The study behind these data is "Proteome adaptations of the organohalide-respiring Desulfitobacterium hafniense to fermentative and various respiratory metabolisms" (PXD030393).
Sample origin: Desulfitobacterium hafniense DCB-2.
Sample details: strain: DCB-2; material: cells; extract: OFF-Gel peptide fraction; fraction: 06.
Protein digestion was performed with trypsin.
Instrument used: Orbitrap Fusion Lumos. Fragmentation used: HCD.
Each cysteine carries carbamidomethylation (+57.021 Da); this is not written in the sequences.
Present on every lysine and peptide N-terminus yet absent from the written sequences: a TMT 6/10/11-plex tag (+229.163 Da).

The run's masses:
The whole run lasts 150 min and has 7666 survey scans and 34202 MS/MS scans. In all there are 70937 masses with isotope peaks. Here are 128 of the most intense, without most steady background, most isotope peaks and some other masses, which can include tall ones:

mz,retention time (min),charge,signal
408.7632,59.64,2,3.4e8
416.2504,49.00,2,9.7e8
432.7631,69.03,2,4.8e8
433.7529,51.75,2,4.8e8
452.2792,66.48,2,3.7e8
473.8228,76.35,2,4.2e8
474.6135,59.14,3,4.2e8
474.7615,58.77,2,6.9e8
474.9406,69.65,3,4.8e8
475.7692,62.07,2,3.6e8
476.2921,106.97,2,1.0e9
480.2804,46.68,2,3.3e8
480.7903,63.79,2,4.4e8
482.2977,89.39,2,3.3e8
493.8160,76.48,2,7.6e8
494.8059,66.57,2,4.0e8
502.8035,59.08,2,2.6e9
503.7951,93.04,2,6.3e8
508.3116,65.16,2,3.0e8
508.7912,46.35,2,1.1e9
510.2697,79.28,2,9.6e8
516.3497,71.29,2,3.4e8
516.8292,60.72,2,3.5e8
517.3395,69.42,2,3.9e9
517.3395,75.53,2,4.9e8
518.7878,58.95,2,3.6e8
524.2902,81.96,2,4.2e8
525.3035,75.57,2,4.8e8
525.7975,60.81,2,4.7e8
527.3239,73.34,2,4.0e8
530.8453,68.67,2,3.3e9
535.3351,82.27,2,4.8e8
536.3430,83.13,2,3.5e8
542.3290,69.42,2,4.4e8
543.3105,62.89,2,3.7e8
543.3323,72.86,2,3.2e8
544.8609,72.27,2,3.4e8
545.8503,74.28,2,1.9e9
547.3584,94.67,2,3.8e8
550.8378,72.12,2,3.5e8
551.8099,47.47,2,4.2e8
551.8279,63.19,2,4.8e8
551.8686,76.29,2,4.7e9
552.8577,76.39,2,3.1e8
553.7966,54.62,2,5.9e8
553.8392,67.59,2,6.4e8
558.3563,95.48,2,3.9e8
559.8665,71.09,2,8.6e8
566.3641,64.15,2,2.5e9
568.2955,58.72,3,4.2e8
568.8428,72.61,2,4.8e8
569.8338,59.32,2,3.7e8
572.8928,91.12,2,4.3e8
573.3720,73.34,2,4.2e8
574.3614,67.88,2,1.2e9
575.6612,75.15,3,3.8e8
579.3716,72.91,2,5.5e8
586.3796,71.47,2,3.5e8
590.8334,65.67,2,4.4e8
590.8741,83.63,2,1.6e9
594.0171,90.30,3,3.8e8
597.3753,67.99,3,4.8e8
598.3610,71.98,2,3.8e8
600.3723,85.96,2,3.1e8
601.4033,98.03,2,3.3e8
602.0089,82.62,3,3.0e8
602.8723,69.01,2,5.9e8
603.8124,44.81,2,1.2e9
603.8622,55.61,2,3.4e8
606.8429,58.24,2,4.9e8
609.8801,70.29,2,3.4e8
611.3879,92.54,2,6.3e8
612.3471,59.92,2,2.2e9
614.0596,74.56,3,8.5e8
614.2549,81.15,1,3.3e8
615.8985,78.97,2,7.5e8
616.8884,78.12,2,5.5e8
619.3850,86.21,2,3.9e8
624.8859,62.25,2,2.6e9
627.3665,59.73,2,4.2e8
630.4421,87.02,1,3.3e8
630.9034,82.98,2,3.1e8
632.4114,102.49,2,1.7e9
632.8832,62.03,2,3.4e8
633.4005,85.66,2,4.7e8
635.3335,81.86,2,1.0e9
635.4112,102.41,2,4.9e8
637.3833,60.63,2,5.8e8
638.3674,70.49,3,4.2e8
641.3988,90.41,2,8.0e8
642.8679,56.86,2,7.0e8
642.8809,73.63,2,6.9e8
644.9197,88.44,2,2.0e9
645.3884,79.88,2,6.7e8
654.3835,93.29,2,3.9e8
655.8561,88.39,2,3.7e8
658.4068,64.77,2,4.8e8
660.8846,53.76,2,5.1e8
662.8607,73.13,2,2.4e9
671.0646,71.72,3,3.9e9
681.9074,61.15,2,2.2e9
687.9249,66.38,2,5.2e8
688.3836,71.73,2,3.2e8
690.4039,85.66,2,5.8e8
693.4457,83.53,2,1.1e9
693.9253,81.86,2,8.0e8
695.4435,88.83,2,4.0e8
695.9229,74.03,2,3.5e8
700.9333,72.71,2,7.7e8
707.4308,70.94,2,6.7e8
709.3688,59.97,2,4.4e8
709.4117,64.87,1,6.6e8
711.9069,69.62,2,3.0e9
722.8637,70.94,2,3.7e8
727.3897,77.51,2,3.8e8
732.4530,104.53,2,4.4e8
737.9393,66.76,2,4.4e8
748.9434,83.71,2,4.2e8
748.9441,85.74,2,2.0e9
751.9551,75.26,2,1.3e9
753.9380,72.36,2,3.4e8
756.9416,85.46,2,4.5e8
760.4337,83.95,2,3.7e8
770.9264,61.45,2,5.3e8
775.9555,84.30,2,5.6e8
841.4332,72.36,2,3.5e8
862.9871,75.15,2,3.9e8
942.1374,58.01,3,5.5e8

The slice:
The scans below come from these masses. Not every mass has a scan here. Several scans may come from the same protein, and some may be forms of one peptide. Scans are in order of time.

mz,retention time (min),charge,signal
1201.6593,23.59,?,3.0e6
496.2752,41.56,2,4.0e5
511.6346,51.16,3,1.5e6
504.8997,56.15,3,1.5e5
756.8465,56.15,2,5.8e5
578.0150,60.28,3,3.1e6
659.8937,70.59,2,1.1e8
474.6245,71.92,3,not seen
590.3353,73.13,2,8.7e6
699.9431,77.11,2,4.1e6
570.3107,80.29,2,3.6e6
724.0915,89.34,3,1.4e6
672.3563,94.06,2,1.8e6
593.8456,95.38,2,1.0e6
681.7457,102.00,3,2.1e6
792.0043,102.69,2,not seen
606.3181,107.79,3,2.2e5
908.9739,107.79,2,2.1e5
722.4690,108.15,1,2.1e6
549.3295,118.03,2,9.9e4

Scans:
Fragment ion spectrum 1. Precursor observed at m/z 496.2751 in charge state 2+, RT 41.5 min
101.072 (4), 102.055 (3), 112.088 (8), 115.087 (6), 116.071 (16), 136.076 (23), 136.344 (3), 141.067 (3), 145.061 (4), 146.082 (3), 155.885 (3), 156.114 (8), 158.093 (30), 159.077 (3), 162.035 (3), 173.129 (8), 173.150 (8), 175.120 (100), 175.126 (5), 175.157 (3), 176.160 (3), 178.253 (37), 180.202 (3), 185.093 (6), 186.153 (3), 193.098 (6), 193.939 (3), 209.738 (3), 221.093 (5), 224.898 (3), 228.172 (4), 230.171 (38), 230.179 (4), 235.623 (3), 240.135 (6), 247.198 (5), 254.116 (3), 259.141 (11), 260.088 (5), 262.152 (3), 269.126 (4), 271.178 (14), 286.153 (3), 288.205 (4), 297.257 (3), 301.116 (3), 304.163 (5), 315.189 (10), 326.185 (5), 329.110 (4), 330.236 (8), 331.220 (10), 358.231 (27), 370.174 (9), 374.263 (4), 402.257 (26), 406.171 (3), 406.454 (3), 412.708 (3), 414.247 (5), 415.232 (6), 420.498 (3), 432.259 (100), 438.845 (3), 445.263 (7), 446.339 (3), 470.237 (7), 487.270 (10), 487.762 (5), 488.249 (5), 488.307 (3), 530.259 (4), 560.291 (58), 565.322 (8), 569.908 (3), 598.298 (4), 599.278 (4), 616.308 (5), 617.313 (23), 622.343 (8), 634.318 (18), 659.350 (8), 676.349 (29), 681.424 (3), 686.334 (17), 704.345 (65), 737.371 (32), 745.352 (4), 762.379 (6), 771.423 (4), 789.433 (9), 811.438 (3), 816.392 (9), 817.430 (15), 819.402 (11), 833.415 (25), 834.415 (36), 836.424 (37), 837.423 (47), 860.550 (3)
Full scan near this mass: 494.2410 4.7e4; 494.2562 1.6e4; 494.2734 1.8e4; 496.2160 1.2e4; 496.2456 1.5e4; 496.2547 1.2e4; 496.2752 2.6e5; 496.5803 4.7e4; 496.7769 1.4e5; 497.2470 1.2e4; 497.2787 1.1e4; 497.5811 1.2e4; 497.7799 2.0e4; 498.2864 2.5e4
Rank 1: QSDGSLR (95%)
Explained peaks:
y1 +R	175.12
y2 +L	288.21
y4 +GS	432.26
y6 +SD	634.32
b1 +Q	358.23
b2 +S	445.26
b3 +D	560.29
b4 +G	617.31
b5 +S	704.35
b6 +L	817.43
y1-NH3	158.09
y2-NH3	271.18
y4-H2O	414.25
y4-NH3	415.23
y5-NH3	530.26
y6-H2O	616.31
b5-H2O	686.33
a1	330.24
a5	676.35
a6	789.43
parent-H2O++	487.27
parent-NH3++	487.76
int. GS	145.06
int. SDG	260.09
Q immonium	101.07
R-NH3 immonium	112.09
cleaved tag	230.17

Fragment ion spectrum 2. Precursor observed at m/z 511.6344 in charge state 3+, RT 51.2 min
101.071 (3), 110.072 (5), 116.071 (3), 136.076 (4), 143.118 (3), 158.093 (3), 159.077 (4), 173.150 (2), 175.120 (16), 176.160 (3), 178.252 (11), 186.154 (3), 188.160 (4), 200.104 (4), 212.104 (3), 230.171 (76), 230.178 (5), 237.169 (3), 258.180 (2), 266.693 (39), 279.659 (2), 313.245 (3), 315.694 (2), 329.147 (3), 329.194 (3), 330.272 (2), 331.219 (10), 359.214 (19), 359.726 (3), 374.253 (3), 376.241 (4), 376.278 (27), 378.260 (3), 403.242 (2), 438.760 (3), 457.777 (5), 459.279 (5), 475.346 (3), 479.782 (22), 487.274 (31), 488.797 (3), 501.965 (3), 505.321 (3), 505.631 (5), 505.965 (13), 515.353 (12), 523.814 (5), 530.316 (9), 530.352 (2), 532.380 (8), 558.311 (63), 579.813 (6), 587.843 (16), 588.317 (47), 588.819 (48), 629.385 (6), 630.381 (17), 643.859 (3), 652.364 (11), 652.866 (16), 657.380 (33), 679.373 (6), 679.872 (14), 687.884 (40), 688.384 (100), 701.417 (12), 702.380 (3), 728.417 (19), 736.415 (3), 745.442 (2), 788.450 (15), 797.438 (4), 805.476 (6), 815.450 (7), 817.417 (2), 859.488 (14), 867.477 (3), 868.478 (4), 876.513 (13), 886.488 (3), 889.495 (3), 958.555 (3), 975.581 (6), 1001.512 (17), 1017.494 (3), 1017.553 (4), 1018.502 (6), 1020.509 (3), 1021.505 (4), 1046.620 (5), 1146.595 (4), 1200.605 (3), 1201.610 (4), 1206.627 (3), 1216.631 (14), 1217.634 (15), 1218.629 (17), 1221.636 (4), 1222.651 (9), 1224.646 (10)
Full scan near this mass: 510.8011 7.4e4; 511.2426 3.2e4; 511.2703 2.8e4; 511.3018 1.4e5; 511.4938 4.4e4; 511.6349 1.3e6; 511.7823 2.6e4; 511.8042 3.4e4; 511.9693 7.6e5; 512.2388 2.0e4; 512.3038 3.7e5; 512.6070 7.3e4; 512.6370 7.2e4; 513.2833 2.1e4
Rank 1: EQAVASADRK (99%)
Explained peaks:
y1 +K	376.28
y2 +R	532.38
y2++	266.69
y4++ +AD	359.73
y5 +S	805.48
y5++	403.24
y6 +A	876.51
y6++	438.76
y7 +V	975.58
y8 +A	1046.62
y8++	523.81
y9++ +Q	587.84
b1 +E	359.21
b2 +Q	487.27
b3 +A	558.31
b4 +V	657.38
b5 +A	728.42
b6 +S	815.45
b7 +A	886.49
b8 +D	1001.51
y2-NH3	515.35
y2-NH3++	258.18
y3-NH3	630.38
y3-NH3++	315.69
y4-NH3	701.42
y5-NH3	788.45
y6-NH3	859.49
y7-NH3	958.56
y7-NH3++	479.78
b6-H2O	797.44
b7-H2O	868.48
a1	331.22
a2	459.28
a3	530.32
a4	629.39
parent-H2O+++	505.63
int. AS	159.08
int. QA	200.10
Q immonium	101.07
cleaved tag	230.17

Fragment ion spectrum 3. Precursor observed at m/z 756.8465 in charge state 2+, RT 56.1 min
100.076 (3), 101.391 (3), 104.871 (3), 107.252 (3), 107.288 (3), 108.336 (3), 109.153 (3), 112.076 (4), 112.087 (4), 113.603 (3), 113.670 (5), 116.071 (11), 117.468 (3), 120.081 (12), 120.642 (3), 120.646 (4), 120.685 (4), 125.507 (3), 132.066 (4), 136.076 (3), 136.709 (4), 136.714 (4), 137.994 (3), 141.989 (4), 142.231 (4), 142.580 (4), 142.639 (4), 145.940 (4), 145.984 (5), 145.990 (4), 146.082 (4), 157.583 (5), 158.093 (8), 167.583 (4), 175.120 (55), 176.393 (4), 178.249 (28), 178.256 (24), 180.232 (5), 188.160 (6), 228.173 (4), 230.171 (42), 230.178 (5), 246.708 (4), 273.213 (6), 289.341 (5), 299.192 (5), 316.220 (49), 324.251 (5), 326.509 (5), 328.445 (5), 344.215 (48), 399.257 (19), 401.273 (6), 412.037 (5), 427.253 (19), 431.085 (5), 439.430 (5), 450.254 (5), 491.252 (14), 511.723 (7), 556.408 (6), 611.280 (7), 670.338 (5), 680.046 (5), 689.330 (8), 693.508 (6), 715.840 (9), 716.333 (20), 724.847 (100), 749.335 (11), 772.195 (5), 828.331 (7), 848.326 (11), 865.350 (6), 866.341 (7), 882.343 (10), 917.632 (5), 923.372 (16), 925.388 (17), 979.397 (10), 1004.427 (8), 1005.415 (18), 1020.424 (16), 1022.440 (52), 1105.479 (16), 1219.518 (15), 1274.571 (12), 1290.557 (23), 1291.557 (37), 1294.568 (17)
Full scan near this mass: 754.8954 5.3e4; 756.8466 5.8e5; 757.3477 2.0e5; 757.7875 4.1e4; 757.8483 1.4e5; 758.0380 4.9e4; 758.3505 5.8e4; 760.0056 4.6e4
Rank 1: NM(+15.99)PPGCSFSDR (99%)
Explained peaks:
y1 +R	175.12
y5	611.28
y7 +GC	828.33
y8 +P	925.39
y9 +P	1022.44
y9++	511.72
b1 +N	344.22
b2 +M(+15.99)	491.25
y1-NH3	158.09
y9-H2O	1004.43
y9-NH3	1005.42
y10-CH4SO	1105.48
b2-CH4SO	427.25
b10-CH4SO	1274.57
a1	316.22
parent-CH4SO++	724.85
R-NH3 immonium	112.09
F immonium	120.08
cleaved tag	230.17

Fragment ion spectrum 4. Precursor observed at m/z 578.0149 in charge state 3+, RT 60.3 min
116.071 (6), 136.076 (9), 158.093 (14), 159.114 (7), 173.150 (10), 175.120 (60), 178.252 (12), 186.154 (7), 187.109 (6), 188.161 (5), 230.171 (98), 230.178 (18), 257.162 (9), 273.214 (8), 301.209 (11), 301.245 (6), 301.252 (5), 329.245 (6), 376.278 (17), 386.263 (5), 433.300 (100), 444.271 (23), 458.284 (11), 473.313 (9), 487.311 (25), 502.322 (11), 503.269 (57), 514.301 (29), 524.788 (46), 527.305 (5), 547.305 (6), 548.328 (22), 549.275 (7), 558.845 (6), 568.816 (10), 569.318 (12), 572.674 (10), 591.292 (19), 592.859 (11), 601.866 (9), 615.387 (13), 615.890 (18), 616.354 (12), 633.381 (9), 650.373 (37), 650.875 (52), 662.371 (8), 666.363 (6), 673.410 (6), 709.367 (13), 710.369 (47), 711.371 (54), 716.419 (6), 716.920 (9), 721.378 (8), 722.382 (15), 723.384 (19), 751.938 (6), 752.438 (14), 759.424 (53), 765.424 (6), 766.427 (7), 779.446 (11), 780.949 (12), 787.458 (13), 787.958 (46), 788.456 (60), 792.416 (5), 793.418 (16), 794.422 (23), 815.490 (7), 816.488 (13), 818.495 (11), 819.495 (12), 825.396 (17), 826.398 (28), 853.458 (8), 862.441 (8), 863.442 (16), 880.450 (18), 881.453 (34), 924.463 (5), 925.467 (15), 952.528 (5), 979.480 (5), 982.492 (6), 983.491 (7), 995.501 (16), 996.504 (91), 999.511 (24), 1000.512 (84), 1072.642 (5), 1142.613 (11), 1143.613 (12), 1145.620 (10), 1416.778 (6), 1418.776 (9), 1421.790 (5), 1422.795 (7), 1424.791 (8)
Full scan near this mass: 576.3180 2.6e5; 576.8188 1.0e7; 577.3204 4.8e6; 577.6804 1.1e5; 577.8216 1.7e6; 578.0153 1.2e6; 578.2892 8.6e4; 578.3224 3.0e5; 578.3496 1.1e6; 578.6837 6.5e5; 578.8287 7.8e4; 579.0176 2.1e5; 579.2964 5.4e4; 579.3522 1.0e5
Rank 1: ASDIKPNN(+0.98)GK (99%)
Explained peaks:
y1 +K	376.28
y2 +G	433.30
y3 +N(+0.98)	548.33
y4 +N	662.37
y5 +P	759.42
y6++ +K	558.85
y7++ +I	615.39
y9++ +SD	716.42
b1 +A	301.21
b3 +SD	503.27
b4 +I	616.35
b5++ +K	487.31
b7++ +PN	592.86
b8++ +N(+0.98)	650.37
a1	273.21
int. SDIK	673.41
cleaved tag	230.17
y7++ isotope	615.89
b8++ isotope	650.88
y9++ isotope	716.92

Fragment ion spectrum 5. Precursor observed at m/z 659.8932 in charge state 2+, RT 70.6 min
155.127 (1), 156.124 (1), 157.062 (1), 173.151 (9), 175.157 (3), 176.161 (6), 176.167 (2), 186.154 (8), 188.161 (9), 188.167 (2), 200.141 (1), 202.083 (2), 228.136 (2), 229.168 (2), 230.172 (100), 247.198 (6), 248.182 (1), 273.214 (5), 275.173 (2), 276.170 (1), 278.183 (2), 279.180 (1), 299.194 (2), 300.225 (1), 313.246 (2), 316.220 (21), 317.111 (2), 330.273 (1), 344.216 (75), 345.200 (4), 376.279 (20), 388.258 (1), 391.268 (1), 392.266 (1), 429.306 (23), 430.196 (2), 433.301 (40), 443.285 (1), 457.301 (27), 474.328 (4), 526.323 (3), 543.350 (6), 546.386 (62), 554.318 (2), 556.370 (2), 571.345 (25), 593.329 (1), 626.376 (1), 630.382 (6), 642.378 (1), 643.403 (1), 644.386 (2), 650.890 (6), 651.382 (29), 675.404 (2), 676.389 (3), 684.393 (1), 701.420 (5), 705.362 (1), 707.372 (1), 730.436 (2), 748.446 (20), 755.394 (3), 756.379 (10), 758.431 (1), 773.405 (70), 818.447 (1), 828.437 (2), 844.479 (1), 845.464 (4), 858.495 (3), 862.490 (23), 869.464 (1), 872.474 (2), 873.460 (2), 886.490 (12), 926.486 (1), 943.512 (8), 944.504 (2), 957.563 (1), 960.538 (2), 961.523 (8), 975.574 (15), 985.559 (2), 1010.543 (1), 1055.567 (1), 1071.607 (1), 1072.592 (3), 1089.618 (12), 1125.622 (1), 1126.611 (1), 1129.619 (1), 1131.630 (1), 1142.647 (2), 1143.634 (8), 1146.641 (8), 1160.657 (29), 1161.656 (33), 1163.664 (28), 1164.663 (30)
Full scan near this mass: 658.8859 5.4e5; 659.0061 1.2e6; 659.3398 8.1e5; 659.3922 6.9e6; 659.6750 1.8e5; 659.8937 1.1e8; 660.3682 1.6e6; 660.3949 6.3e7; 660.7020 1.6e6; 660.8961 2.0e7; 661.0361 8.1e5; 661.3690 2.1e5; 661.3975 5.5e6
Rank 1: NLNSDLGK (99%)
Explained peaks:
y1 +K	376.28
y2 +G	433.30
y3 +L	546.39
y5 +SD	748.45
y6 +N	862.49
y7 +L	975.57
b1 +N	344.22
b2 +L	457.30
b3 +N	571.35
b5 +SD	773.41
b6 +L	886.49
b7 +G	943.51
y4-H2O	643.40
y4-NH3	644.39
y5-H2O	730.44
y6-H2O	844.48
y6-NH3	845.46
y7-H2O	957.56
b3-NH3	554.32
b5-H2O	755.39
b5-NH3	756.38
b6-NH3	869.46
b7-NH3	926.49
a1	316.22
a2	429.31
a3	543.35
a6	858.50
parent-H2O++	650.89
parent-NH3++	651.38
int. LN-CO	200.14
int. NS	202.08
int. LN	228.14
int. NSD	317.11
int. LNSD	430.20
cleaved tag	230.17

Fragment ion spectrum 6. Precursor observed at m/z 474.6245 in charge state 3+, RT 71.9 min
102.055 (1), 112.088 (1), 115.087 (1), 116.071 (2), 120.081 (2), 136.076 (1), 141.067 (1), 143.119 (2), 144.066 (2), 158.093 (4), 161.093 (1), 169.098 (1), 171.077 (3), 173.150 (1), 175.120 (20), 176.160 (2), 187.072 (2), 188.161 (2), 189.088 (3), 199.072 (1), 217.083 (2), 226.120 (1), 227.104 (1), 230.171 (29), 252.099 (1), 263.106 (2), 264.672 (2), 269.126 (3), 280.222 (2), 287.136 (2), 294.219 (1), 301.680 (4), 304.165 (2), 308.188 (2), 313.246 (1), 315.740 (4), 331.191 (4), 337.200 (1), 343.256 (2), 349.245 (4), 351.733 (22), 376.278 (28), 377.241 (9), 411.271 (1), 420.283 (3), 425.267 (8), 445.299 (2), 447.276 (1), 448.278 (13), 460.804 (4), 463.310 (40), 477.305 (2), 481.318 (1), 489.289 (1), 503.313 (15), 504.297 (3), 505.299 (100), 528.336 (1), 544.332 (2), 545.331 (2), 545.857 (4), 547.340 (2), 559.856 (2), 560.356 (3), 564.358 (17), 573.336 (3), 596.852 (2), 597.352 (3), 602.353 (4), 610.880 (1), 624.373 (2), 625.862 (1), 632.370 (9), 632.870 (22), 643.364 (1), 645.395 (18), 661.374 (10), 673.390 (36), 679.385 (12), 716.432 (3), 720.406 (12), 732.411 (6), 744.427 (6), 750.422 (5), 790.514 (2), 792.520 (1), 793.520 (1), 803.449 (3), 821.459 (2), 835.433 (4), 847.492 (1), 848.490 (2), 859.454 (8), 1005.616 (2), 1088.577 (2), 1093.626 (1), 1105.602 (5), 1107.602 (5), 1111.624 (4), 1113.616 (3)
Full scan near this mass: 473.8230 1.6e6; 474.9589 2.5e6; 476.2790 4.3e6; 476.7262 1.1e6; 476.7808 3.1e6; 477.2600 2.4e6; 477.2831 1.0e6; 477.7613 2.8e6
Rank 1: KDFVGIER (98%)
Explained peaks:
y1 +R	175.12
y2 +E	304.17
y5 +VGI	573.34
y6 +F	720.41
y7 +D	835.43
b1++ +K	294.22
b2++ +D	351.73
b3++ +F	425.27
b5 +VG	1005.62
b5++	503.31
b6++ +I	559.86
b7++ +E	624.37
y1-NH3	158.09
y2-NH3	287.14
E immonium	102.06
R-NH3 immonium	112.09
F immonium	120.08
cleaved tag	230.17

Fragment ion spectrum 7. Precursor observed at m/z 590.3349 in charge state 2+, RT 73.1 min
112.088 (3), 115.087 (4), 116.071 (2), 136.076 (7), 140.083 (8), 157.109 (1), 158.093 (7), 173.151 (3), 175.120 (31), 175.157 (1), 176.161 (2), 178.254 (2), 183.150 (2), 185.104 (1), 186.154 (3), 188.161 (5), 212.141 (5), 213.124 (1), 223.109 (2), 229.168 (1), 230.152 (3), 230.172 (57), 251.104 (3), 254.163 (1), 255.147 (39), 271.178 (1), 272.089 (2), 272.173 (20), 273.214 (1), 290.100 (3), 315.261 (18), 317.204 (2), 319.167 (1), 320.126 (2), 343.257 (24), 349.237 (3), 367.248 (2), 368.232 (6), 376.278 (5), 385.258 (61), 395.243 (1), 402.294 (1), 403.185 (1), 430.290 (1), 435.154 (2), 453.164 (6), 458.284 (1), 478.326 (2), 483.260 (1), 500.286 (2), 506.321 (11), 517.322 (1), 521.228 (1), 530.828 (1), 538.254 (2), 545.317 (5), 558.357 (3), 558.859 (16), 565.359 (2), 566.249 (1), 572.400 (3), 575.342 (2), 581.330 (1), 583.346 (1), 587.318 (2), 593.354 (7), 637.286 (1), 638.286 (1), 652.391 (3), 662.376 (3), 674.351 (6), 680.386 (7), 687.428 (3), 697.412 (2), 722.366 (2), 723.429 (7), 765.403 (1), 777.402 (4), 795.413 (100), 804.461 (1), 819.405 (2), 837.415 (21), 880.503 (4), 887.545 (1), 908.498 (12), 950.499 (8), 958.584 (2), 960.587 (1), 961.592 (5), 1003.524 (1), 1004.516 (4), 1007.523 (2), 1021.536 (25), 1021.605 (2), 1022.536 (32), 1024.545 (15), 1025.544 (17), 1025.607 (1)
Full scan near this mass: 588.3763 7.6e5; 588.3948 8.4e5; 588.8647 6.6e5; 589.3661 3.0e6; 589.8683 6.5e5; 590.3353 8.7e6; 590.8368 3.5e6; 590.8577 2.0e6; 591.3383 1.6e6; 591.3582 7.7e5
Rank 1: IYSSDLPR (99%)
Explained peaks:
y1 +R	175.12
y2 +P	272.17
y3 +L	385.26
y4 +D	500.29
y5 +S	587.32
y6 +S	674.35
y7 +Y	837.42
b1 +I	343.26
b2 +Y	506.32
b3 +S	593.35
b4 +S	680.39
b5 +D	795.41
b6 +L	908.50
y1-H2O	157.11
y1-NH3	158.09
y2-H2O	254.16
y2-NH3	255.15
y3-H2O	367.25
y3-NH3	368.23
y4-NH3	483.26
y7-H2O	819.41
b3-H2O	575.34
b4-H2O	662.38
b5-H2O	777.40
a1	315.26
a2	478.33
a3	565.36
a4	652.39
a6	880.50
parent-H2O++	581.33
int. YS-CO	223.11
int. YS	251.10
int. SSD-H2O	272.09
int. SSD	290.10
int. SSDL	403.19
int. YSSD	453.16
R-NH3 immonium	112.09
Y immonium	136.08
cleaved tag	230.17

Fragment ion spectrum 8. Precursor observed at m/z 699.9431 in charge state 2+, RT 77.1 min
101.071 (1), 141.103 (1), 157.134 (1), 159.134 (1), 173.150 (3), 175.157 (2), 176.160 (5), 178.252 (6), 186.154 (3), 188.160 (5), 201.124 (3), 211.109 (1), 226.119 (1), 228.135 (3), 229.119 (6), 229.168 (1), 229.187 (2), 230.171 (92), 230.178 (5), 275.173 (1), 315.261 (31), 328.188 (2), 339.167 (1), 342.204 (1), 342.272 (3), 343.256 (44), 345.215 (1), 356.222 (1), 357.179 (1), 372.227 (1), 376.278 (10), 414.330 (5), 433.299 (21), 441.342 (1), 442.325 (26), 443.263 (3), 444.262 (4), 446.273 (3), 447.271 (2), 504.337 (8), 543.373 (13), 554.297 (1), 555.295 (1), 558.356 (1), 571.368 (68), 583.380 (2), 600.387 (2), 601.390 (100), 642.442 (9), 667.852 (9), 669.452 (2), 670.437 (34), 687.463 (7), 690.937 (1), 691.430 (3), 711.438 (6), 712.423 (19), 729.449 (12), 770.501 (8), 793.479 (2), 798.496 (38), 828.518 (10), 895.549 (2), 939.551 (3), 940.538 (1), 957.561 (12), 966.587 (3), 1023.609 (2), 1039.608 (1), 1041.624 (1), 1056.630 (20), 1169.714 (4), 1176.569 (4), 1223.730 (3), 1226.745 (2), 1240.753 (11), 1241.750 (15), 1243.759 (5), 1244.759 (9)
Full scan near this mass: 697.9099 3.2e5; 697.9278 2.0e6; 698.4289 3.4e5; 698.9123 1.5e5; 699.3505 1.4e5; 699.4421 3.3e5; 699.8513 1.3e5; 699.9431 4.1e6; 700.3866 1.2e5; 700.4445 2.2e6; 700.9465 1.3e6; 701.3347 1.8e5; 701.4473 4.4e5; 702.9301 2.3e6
Rank 1: IVEVQPAGK (99%)
Explained peaks:
y1 +K	376.28
y2 +G	433.30
y3 +A	504.34
y4 +P	601.39
y5 +Q	729.45
y6 +V	828.52
y7 +E	957.56
y8 +V	1056.63
b1 +I	343.26
b2 +V	442.33
b3 +E	571.37
b4 +V	670.44
b5 +Q	798.50
b6 +P	895.55
b7 +A	966.59
b8 +G	1023.61
y4-H2O	583.38
y5-NH3	712.42
y7-H2O	939.55
y7-NH3	940.54
y8-NH3	1039.61
a1	315.26
a2	414.33
a3	543.37
a4	642.44
a5	770.50
parent-H2O++	690.94
parent-NH3++	691.43
int. VE-CO	201.12
int. VE-H2O	211.11
int. QP	226.12
int. VQ	228.14
int. VE	229.12
int. VEV	328.19
int. EVQ-H2O	339.17
int. EVQ	357.18
Q immonium	101.07
cleaved tag	230.17

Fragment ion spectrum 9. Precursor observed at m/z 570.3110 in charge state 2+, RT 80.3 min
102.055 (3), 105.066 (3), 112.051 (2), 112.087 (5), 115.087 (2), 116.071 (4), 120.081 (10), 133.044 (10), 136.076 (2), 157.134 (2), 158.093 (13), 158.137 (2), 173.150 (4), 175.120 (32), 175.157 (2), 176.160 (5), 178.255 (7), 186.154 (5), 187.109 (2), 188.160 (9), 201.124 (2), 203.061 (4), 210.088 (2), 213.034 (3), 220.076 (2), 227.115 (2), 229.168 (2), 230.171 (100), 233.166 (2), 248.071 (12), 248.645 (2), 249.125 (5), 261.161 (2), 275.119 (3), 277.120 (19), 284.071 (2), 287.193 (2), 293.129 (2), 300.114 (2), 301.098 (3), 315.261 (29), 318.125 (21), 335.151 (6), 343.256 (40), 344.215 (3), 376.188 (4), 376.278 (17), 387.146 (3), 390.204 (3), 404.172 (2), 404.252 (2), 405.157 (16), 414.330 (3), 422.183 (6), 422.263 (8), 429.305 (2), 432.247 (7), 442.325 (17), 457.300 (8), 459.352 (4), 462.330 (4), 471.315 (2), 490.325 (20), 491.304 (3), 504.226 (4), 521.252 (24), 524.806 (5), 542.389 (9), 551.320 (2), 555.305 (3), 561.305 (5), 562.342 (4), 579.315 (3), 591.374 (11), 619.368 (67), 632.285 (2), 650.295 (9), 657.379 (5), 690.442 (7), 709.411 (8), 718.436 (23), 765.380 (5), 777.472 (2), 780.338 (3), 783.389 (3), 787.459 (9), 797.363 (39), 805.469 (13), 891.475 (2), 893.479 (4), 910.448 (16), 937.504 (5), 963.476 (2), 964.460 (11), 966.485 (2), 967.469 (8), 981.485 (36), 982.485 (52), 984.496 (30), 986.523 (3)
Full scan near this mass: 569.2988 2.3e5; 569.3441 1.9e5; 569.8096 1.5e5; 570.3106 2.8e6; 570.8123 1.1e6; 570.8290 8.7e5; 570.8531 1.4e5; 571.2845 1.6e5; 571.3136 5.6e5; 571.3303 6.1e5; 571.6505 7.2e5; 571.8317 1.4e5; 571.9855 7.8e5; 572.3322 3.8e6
Rank 1: IFEVSCR (99%)
Explained peaks:
y1 +R	175.12
y2 +C	335.15
y3 +S	422.18
y4 +V	521.25
y5 +E	650.30
y6 +F	797.36
b1 +I	343.26
b2 +F	490.33
b3 +E	619.37
b4 +V	718.44
b5 +S	805.47
y1-NH3	158.09
y2-NH3	318.13
y3-H2O	404.17
y3-NH3	405.16
y4-NH3	504.23
y5-H2O	632.29
y6-NH3	780.34
b5-H2O	787.46
a1	315.26
a2	462.33
a3	591.37
a4	690.44
a5	777.47
parent-H2O++	561.31
int. VS	187.11
int. SC-CO	220.08
int. SC	248.07
int. FE-CO	249.13
int. FE	277.12
int. FEV	376.19
E immonium	102.06
R-NH3 immonium	112.09
F immonium	120.08
C(cam) immonium	133.04
cleaved tag	230.17

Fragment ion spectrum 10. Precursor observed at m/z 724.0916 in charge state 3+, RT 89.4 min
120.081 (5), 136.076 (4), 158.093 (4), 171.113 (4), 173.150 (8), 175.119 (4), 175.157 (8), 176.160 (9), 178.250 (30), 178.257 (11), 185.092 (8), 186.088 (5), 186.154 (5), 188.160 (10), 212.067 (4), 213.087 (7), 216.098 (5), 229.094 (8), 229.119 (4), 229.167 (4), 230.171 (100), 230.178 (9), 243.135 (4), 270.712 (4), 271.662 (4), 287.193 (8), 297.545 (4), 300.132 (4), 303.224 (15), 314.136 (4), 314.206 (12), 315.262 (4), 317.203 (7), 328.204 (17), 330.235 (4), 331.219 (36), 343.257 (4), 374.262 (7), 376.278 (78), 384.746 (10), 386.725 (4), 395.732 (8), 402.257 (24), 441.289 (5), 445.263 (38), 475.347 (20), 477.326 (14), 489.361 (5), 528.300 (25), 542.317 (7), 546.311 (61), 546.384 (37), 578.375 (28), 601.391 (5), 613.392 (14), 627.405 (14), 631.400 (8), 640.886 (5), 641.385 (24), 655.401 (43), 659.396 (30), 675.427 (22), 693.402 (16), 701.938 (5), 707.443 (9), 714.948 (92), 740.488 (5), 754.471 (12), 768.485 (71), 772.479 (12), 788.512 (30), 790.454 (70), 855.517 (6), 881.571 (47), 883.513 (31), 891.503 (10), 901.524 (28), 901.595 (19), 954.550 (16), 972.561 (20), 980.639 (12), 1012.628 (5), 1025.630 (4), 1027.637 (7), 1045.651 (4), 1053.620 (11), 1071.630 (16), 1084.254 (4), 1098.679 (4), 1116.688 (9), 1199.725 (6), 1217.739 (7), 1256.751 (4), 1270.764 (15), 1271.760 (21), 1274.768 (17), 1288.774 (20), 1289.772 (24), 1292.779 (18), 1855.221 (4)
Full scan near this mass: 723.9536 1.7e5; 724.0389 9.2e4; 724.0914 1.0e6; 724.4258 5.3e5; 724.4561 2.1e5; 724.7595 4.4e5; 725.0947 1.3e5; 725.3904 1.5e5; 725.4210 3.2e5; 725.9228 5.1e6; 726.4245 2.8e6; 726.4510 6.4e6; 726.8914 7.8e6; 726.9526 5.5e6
Rank 1: SQPILLVNNATPDTTK (99%)
Explained peaks:
y1 +K	376.28
y2 +T	477.33
y3 +T	578.38
y4 +D	693.40
y5 +P	790.45
y5++	395.73
y6 +T	891.50
b1 +S	317.20
b2 +Q	445.26
b3 +P	542.32
b4 +I	655.40
b5 +L	768.49
b6 +L	881.57
b7 +V	980.64
y5-H2O++	386.73
a4	627.41
a5	740.49
int. NNA	300.13
int. TPD	314.14
cleaved tag	230.17

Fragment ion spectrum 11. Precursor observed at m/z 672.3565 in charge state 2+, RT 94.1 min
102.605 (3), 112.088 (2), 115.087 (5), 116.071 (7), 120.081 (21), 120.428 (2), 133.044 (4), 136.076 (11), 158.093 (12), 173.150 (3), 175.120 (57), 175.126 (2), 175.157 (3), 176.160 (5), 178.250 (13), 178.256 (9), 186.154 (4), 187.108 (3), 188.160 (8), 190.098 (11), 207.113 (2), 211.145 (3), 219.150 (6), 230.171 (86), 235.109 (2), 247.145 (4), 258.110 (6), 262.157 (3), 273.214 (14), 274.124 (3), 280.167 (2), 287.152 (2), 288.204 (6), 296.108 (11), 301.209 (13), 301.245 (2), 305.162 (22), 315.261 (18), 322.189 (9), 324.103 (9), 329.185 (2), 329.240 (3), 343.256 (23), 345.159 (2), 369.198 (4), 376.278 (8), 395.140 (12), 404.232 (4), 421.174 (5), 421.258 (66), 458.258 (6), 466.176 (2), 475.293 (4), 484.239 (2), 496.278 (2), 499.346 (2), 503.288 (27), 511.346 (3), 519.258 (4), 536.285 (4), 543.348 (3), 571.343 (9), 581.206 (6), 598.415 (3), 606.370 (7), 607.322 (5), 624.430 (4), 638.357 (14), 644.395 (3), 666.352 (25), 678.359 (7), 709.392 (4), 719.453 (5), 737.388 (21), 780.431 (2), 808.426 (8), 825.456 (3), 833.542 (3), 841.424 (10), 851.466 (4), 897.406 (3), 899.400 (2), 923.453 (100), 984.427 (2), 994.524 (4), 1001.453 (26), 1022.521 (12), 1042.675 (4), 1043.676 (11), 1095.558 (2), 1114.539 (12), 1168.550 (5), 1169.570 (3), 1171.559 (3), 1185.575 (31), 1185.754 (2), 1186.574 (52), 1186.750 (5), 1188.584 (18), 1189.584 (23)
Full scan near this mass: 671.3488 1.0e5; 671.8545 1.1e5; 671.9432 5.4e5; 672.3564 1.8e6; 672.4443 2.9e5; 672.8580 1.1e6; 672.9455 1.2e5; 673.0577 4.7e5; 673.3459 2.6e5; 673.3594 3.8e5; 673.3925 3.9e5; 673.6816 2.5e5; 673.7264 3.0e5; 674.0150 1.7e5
Rank 1: LCYAADVFR (99%)
Explained peaks:
y1 +R	175.12
y2 +F	322.19
y3 +V	421.26
y4 +D	536.29
y5 +A	607.32
y6 +A	678.36
y7 +Y	841.42
y8 +C	1001.45
b1 +L	343.26
b2 +C	503.29
b3 +Y	666.35
b4 +A	737.39
b5 +A	808.43
b6 +D	923.45
b7 +V	1022.52
y1-NH3	158.09
y2-NH3	305.16
y3-NH3	404.23
y4-NH3	519.26
y8-NH3	984.43
a1	315.26
a2	475.29
a3	638.36
a4	709.39
a5	780.43
a7	994.52
int. YA-CO	207.11
int. VF-CO	219.15
int. YA	235.11
int. VF	247.15
int. AAD	258.11
int. CY-CO	296.11
int. CY	324.10
int. CYA	395.14
int. YAAD	421.17
int. CYAA	466.18
R-NH3 immonium	112.09
F immonium	120.08
C(cam) immonium	133.04
Y immonium	136.08
cleaved tag	230.17
Probably mixed in: APLLLTEK, 2+, precursor 671.94. Ions: y1 376.28, b3 511.35, y3 606.37, b4 624.43, y4 719.45, y7 1042.68

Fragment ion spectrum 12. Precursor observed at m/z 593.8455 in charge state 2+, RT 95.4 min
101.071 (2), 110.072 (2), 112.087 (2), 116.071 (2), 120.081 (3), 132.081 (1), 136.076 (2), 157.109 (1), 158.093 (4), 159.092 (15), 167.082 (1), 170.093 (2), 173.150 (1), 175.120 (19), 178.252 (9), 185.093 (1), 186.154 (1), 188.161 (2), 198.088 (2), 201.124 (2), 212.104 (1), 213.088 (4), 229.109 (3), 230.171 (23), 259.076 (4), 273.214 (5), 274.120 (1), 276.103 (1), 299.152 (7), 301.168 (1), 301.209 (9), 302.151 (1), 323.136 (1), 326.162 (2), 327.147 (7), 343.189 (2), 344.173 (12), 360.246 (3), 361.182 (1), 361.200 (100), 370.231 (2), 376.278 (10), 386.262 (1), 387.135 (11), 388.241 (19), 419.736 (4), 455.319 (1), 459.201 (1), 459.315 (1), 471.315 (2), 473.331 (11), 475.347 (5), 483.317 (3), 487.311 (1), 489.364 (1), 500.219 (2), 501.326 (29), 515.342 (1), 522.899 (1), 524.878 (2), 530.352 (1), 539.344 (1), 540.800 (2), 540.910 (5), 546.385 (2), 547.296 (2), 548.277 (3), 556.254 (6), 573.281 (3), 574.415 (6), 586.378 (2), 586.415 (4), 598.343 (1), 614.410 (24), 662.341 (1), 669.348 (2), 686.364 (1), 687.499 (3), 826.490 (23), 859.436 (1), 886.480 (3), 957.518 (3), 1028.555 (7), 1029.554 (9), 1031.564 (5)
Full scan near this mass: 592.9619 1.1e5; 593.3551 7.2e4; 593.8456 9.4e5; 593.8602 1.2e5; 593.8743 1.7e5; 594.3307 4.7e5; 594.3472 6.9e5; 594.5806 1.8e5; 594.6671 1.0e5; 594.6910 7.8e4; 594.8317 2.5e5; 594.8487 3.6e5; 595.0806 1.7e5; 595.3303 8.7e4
Rank 1: ASLLPDWR (99%)
Explained peaks:
y1 +R	175.12
y2 +W	361.20
y4 +PD	573.28
y5 +L	686.36
y7 +SL	886.48
b1 +A	301.21
b2 +S	388.24
b3 +L	501.33
b4 +L	614.41
b6 +PD	826.49
y1-H2O	157.11
y1-NH3	158.09
y2-H2O	343.19
y2-NH3	344.17
y3-NH3	459.20
y4-NH3	556.25
b2-H2O	370.23
b3-H2O	483.32
a1	273.21
a2	360.25
a3	473.33
a4	586.42
int. PD-CO	185.09
int. SL	201.12
int. PD	213.09
R-NH3 immonium	112.09
W immonium	159.09
cleaved tag	230.17

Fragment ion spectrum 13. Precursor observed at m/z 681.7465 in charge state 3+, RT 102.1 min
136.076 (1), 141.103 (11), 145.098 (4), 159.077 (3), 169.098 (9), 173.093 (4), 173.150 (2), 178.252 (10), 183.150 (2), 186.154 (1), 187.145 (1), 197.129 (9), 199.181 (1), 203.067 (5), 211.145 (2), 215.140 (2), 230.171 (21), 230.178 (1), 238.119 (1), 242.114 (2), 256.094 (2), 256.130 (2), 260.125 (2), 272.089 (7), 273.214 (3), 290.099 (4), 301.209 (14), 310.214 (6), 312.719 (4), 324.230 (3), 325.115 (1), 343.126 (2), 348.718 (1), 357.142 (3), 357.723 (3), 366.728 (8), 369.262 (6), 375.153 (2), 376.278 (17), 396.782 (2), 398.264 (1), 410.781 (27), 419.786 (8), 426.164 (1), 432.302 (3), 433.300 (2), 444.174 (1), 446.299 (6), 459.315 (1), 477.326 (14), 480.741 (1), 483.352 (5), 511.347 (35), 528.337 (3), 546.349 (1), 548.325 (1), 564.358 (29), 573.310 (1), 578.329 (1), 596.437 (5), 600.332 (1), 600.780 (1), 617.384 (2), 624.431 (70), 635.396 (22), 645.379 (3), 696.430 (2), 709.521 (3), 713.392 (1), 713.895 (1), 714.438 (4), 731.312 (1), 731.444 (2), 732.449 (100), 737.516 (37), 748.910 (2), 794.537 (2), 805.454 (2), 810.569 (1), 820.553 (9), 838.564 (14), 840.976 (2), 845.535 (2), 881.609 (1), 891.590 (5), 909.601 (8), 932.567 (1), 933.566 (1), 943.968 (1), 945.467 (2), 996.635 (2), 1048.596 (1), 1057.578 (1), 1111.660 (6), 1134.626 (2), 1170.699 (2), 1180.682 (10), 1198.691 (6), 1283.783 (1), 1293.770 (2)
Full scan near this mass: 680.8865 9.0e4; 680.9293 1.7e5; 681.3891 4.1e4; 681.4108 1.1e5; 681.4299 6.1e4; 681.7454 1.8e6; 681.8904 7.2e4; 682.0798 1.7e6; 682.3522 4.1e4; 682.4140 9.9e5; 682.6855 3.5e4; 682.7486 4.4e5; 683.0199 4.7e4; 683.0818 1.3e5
Rank 1: APILLTASDSLPASTK (99%)
Explained peaks:
y1 +K	376.28
y2 +T	477.33
y3 +S	564.36
y4 +A	635.40
y5 +P	732.45
y5++	366.73
y6 +L	845.54
y7 +S	932.57
y9 +SD	1134.63
b1 +A	301.21
b2 +P	398.26
b3 +I	511.35
b4 +L	624.43
b5 +L	737.52
b6 +T	838.56
b7 +A	909.60
b8 +S	996.64
b9 +D	1111.66
b10 +S	1198.69
y2-H2O	459.32
y3-H2O	546.35
y4-H2O	617.38
y5-H2O	714.44
y5-H2O++	357.72
b6-H2O	820.55
b7-H2O	891.59
b10-H2O	1180.68
b11-H2O	1293.77
a1	273.21
a3	483.35
a4	596.44
a5	709.52
a6	810.57
a7	881.61
a10	1170.70
int. PA-CO	141.10
int. TA-CO	145.10
int. AS	159.08
int. PA	169.10
int. TA	173.09
int. PI-CO	183.15
int. LT-CO	187.15
int. LT-H2O	197.13
int. SD	203.07
int. PI	211.15
int. LT	215.14
int. PAS-H2O	238.12
int. TAS-H2O	242.11
int. PAS	256.13
int. TAS	260.13
int. SDS-H2O	272.09
int. SDS	290.10
int. PIL	324.23
int. TASD	375.15
cleaved tag	230.17
y7 isotope	933.57

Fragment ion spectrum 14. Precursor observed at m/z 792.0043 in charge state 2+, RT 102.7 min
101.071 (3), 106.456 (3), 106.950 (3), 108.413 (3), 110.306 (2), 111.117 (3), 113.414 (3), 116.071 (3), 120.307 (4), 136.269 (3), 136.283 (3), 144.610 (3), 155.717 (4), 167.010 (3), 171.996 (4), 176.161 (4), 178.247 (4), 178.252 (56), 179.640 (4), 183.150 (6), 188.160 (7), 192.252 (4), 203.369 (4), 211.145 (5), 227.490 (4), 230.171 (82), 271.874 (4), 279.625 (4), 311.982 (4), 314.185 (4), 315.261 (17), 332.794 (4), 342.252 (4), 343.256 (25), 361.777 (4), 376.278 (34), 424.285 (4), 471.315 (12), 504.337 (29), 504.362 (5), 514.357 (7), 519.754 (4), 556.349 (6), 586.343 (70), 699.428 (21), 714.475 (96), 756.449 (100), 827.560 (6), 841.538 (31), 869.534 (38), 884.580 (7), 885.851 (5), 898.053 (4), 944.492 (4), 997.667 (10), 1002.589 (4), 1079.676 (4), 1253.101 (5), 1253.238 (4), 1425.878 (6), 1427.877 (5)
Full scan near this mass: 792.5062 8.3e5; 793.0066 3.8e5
Rank 1: LQDLGIPIQK (99%)
Explained peaks:
y1 +K	376.28
y2 +Q	504.34
y4 +PI	714.48
y5 +I	827.56
y6 +G	884.58
y7 +L	997.67
b1 +L	343.26
b2 +Q	471.32
b3 +D	586.34
b4 +L	699.43
b5 +G	756.45
b6 +I	869.53
b8 +PI	1079.68
a1	315.26
a6	841.54
int. IP-CO	183.15
int. IP	211.15
Q immonium	101.07
cleaved tag	230.17

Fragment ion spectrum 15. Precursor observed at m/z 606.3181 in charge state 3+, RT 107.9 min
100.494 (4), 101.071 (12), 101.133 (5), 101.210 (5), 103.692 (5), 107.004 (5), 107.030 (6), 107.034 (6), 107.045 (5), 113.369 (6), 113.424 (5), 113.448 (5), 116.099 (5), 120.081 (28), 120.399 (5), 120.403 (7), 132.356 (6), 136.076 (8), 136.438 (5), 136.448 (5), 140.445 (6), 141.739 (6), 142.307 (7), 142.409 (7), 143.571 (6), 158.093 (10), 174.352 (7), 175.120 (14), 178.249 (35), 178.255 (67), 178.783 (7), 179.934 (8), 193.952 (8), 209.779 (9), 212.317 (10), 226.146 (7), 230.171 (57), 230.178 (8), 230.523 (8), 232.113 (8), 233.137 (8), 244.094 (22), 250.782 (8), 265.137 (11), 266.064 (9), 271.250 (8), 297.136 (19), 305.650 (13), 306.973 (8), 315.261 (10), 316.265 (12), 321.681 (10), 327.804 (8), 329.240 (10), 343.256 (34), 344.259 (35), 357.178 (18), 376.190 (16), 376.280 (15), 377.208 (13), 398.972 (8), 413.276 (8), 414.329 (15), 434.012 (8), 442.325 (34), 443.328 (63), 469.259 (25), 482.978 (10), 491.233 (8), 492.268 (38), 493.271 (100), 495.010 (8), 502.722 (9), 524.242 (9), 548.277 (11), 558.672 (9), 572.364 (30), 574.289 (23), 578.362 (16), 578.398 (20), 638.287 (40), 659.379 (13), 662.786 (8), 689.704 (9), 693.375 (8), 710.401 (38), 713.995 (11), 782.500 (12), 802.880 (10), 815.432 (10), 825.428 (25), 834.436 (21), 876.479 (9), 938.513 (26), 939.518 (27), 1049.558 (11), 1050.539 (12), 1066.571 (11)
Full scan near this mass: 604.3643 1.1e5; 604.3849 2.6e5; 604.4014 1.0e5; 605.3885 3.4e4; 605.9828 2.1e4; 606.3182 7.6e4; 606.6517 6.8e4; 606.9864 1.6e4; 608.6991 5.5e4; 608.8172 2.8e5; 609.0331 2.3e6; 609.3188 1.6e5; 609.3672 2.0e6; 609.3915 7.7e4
Rank 1: M(+15.99)M(+15.99)NLQLDQIFFR (99%)
Explained peaks:
y1 +R	175.12
y3 +FF	469.26
y5 +QI	710.40
y6 +D	825.43
y7 +L	938.51
y8 +Q	1066.57
b1 +M(+15.99)	377.21
b2 +M(+15.99)	524.24
b3 +N	638.29
y1-NH3	158.09
y5-NH3	693.38
b3-CH4SO	574.29
b5-CH4SO	815.43
Q immonium	101.07
F immonium	120.08
cleaved tag	230.17
y7 isotope	939.52

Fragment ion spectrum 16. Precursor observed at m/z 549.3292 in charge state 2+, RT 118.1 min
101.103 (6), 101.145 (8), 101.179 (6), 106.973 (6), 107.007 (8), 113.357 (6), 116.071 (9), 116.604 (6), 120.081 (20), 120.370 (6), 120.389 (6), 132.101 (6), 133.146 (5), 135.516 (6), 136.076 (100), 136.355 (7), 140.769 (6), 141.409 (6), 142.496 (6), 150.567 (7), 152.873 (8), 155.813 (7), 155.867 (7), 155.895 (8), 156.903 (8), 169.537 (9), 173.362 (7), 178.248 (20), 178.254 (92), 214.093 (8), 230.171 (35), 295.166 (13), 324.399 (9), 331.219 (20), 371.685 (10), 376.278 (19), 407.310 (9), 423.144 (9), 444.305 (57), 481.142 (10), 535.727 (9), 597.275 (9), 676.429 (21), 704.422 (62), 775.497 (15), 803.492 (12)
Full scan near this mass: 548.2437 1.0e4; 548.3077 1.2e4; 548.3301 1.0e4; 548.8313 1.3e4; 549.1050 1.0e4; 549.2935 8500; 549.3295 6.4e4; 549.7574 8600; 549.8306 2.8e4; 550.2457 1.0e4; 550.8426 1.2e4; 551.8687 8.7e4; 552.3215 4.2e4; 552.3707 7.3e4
Rank 1: TLPYVYL (95%)
Explained peaks:
y1 +L	132.10
y2 +Y	295.17
b1 +T	331.22
b2 +L	444.31
b4 +PY	704.42
b5 +V	803.49
a4	676.43
a5	775.50
Y immonium	136.08
cleaved tag	230.17

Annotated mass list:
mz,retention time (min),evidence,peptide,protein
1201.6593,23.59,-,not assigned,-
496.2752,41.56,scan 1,QSDGSLR,Radical SAM domain protein (B8G0A3)
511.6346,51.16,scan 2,EQAVASADRK,hisZ
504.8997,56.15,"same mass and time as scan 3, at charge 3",NM(+15.99)PPGCSFSDR,"Oligopeptide/dipeptide ABC transporter, ATPase subunit (B8G200)"
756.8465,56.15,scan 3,NM(+15.99)PPGCSFSDR,"Oligopeptide/dipeptide ABC transporter, ATPase subunit (B8G200)"
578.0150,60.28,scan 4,ASDIKPNN(+0.98)GK,Radical SAM domain protein (B8G0A3)
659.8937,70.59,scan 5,NLNSDLGK,"Phage shock protein A, PspA (B8G037)"
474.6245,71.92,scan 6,KDFVGIER,hisZ
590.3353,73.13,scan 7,IYSSDLPR,Phosphoglycerate mutase (B8FYT9)
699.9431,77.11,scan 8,IVEVQPAGK,fmt
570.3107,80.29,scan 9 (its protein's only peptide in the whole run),IFEVSCR,Hydrogenase accessory protein HypB (B8G0K0) (rests on one peptide)
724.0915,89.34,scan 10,SQPILLVNNATPDTTK,Ig domain protein group 2 domain protein (B8FYX1)
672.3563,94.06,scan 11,LCYAADVFR,hisZ
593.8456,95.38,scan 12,ASLLPDWR,fmt
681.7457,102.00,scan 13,APILLTASDSLPASTK,Ig domain protein group 2 domain protein (B8FYX1)
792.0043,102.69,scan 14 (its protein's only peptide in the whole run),LQDLGIPIQK,PHP domain protein (B8G061) (rests on one peptide)
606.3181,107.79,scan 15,M(+15.99)M(+15.99)NLQLDQIFFR,Polyprenyl synthetase (Q251U4)
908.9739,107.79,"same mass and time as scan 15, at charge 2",M(+15.99)M(+15.99)NLQLDQIFFR,Polyprenyl synthetase (Q251U4)
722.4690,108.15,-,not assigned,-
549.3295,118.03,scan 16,TLPYVYL,Polyprenyl synthetase (Q251U4)

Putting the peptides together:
- Scans 1 and 4: 2 peptides of Radical SAM domain protein (Dhaf_3141, B8G0A3). These scans cover residues 306-315 and 325-331 of its 441 residues.
- Scans 2, 6 and 11: 3 peptides of ATP phosphoribosyltransferase regulatory subunit (hisZ, B8FP16). These scans cover residues 103-111, 189-196 and 365-374 of its 383 residues.
- Scans 8 and 12: 2 peptides of Methionyl-tRNA formyltransferase (fmt, B8FS80). These scans cover residues 108-115 and 291-299 of its 320 residues.
- Scans 10 and 13: 2 peptides of Ig domain protein group 2 domain protein (Dhaf_4728, B8FYX1). These scans cover residues 81-96 and 278-293 of its 640 residues.
- Scans 15 and 16: 2 peptides of Polyprenyl synthetase (DSY0159, Q251U4). These scans cover residues 1-12 and 230-236 of its 319 residues.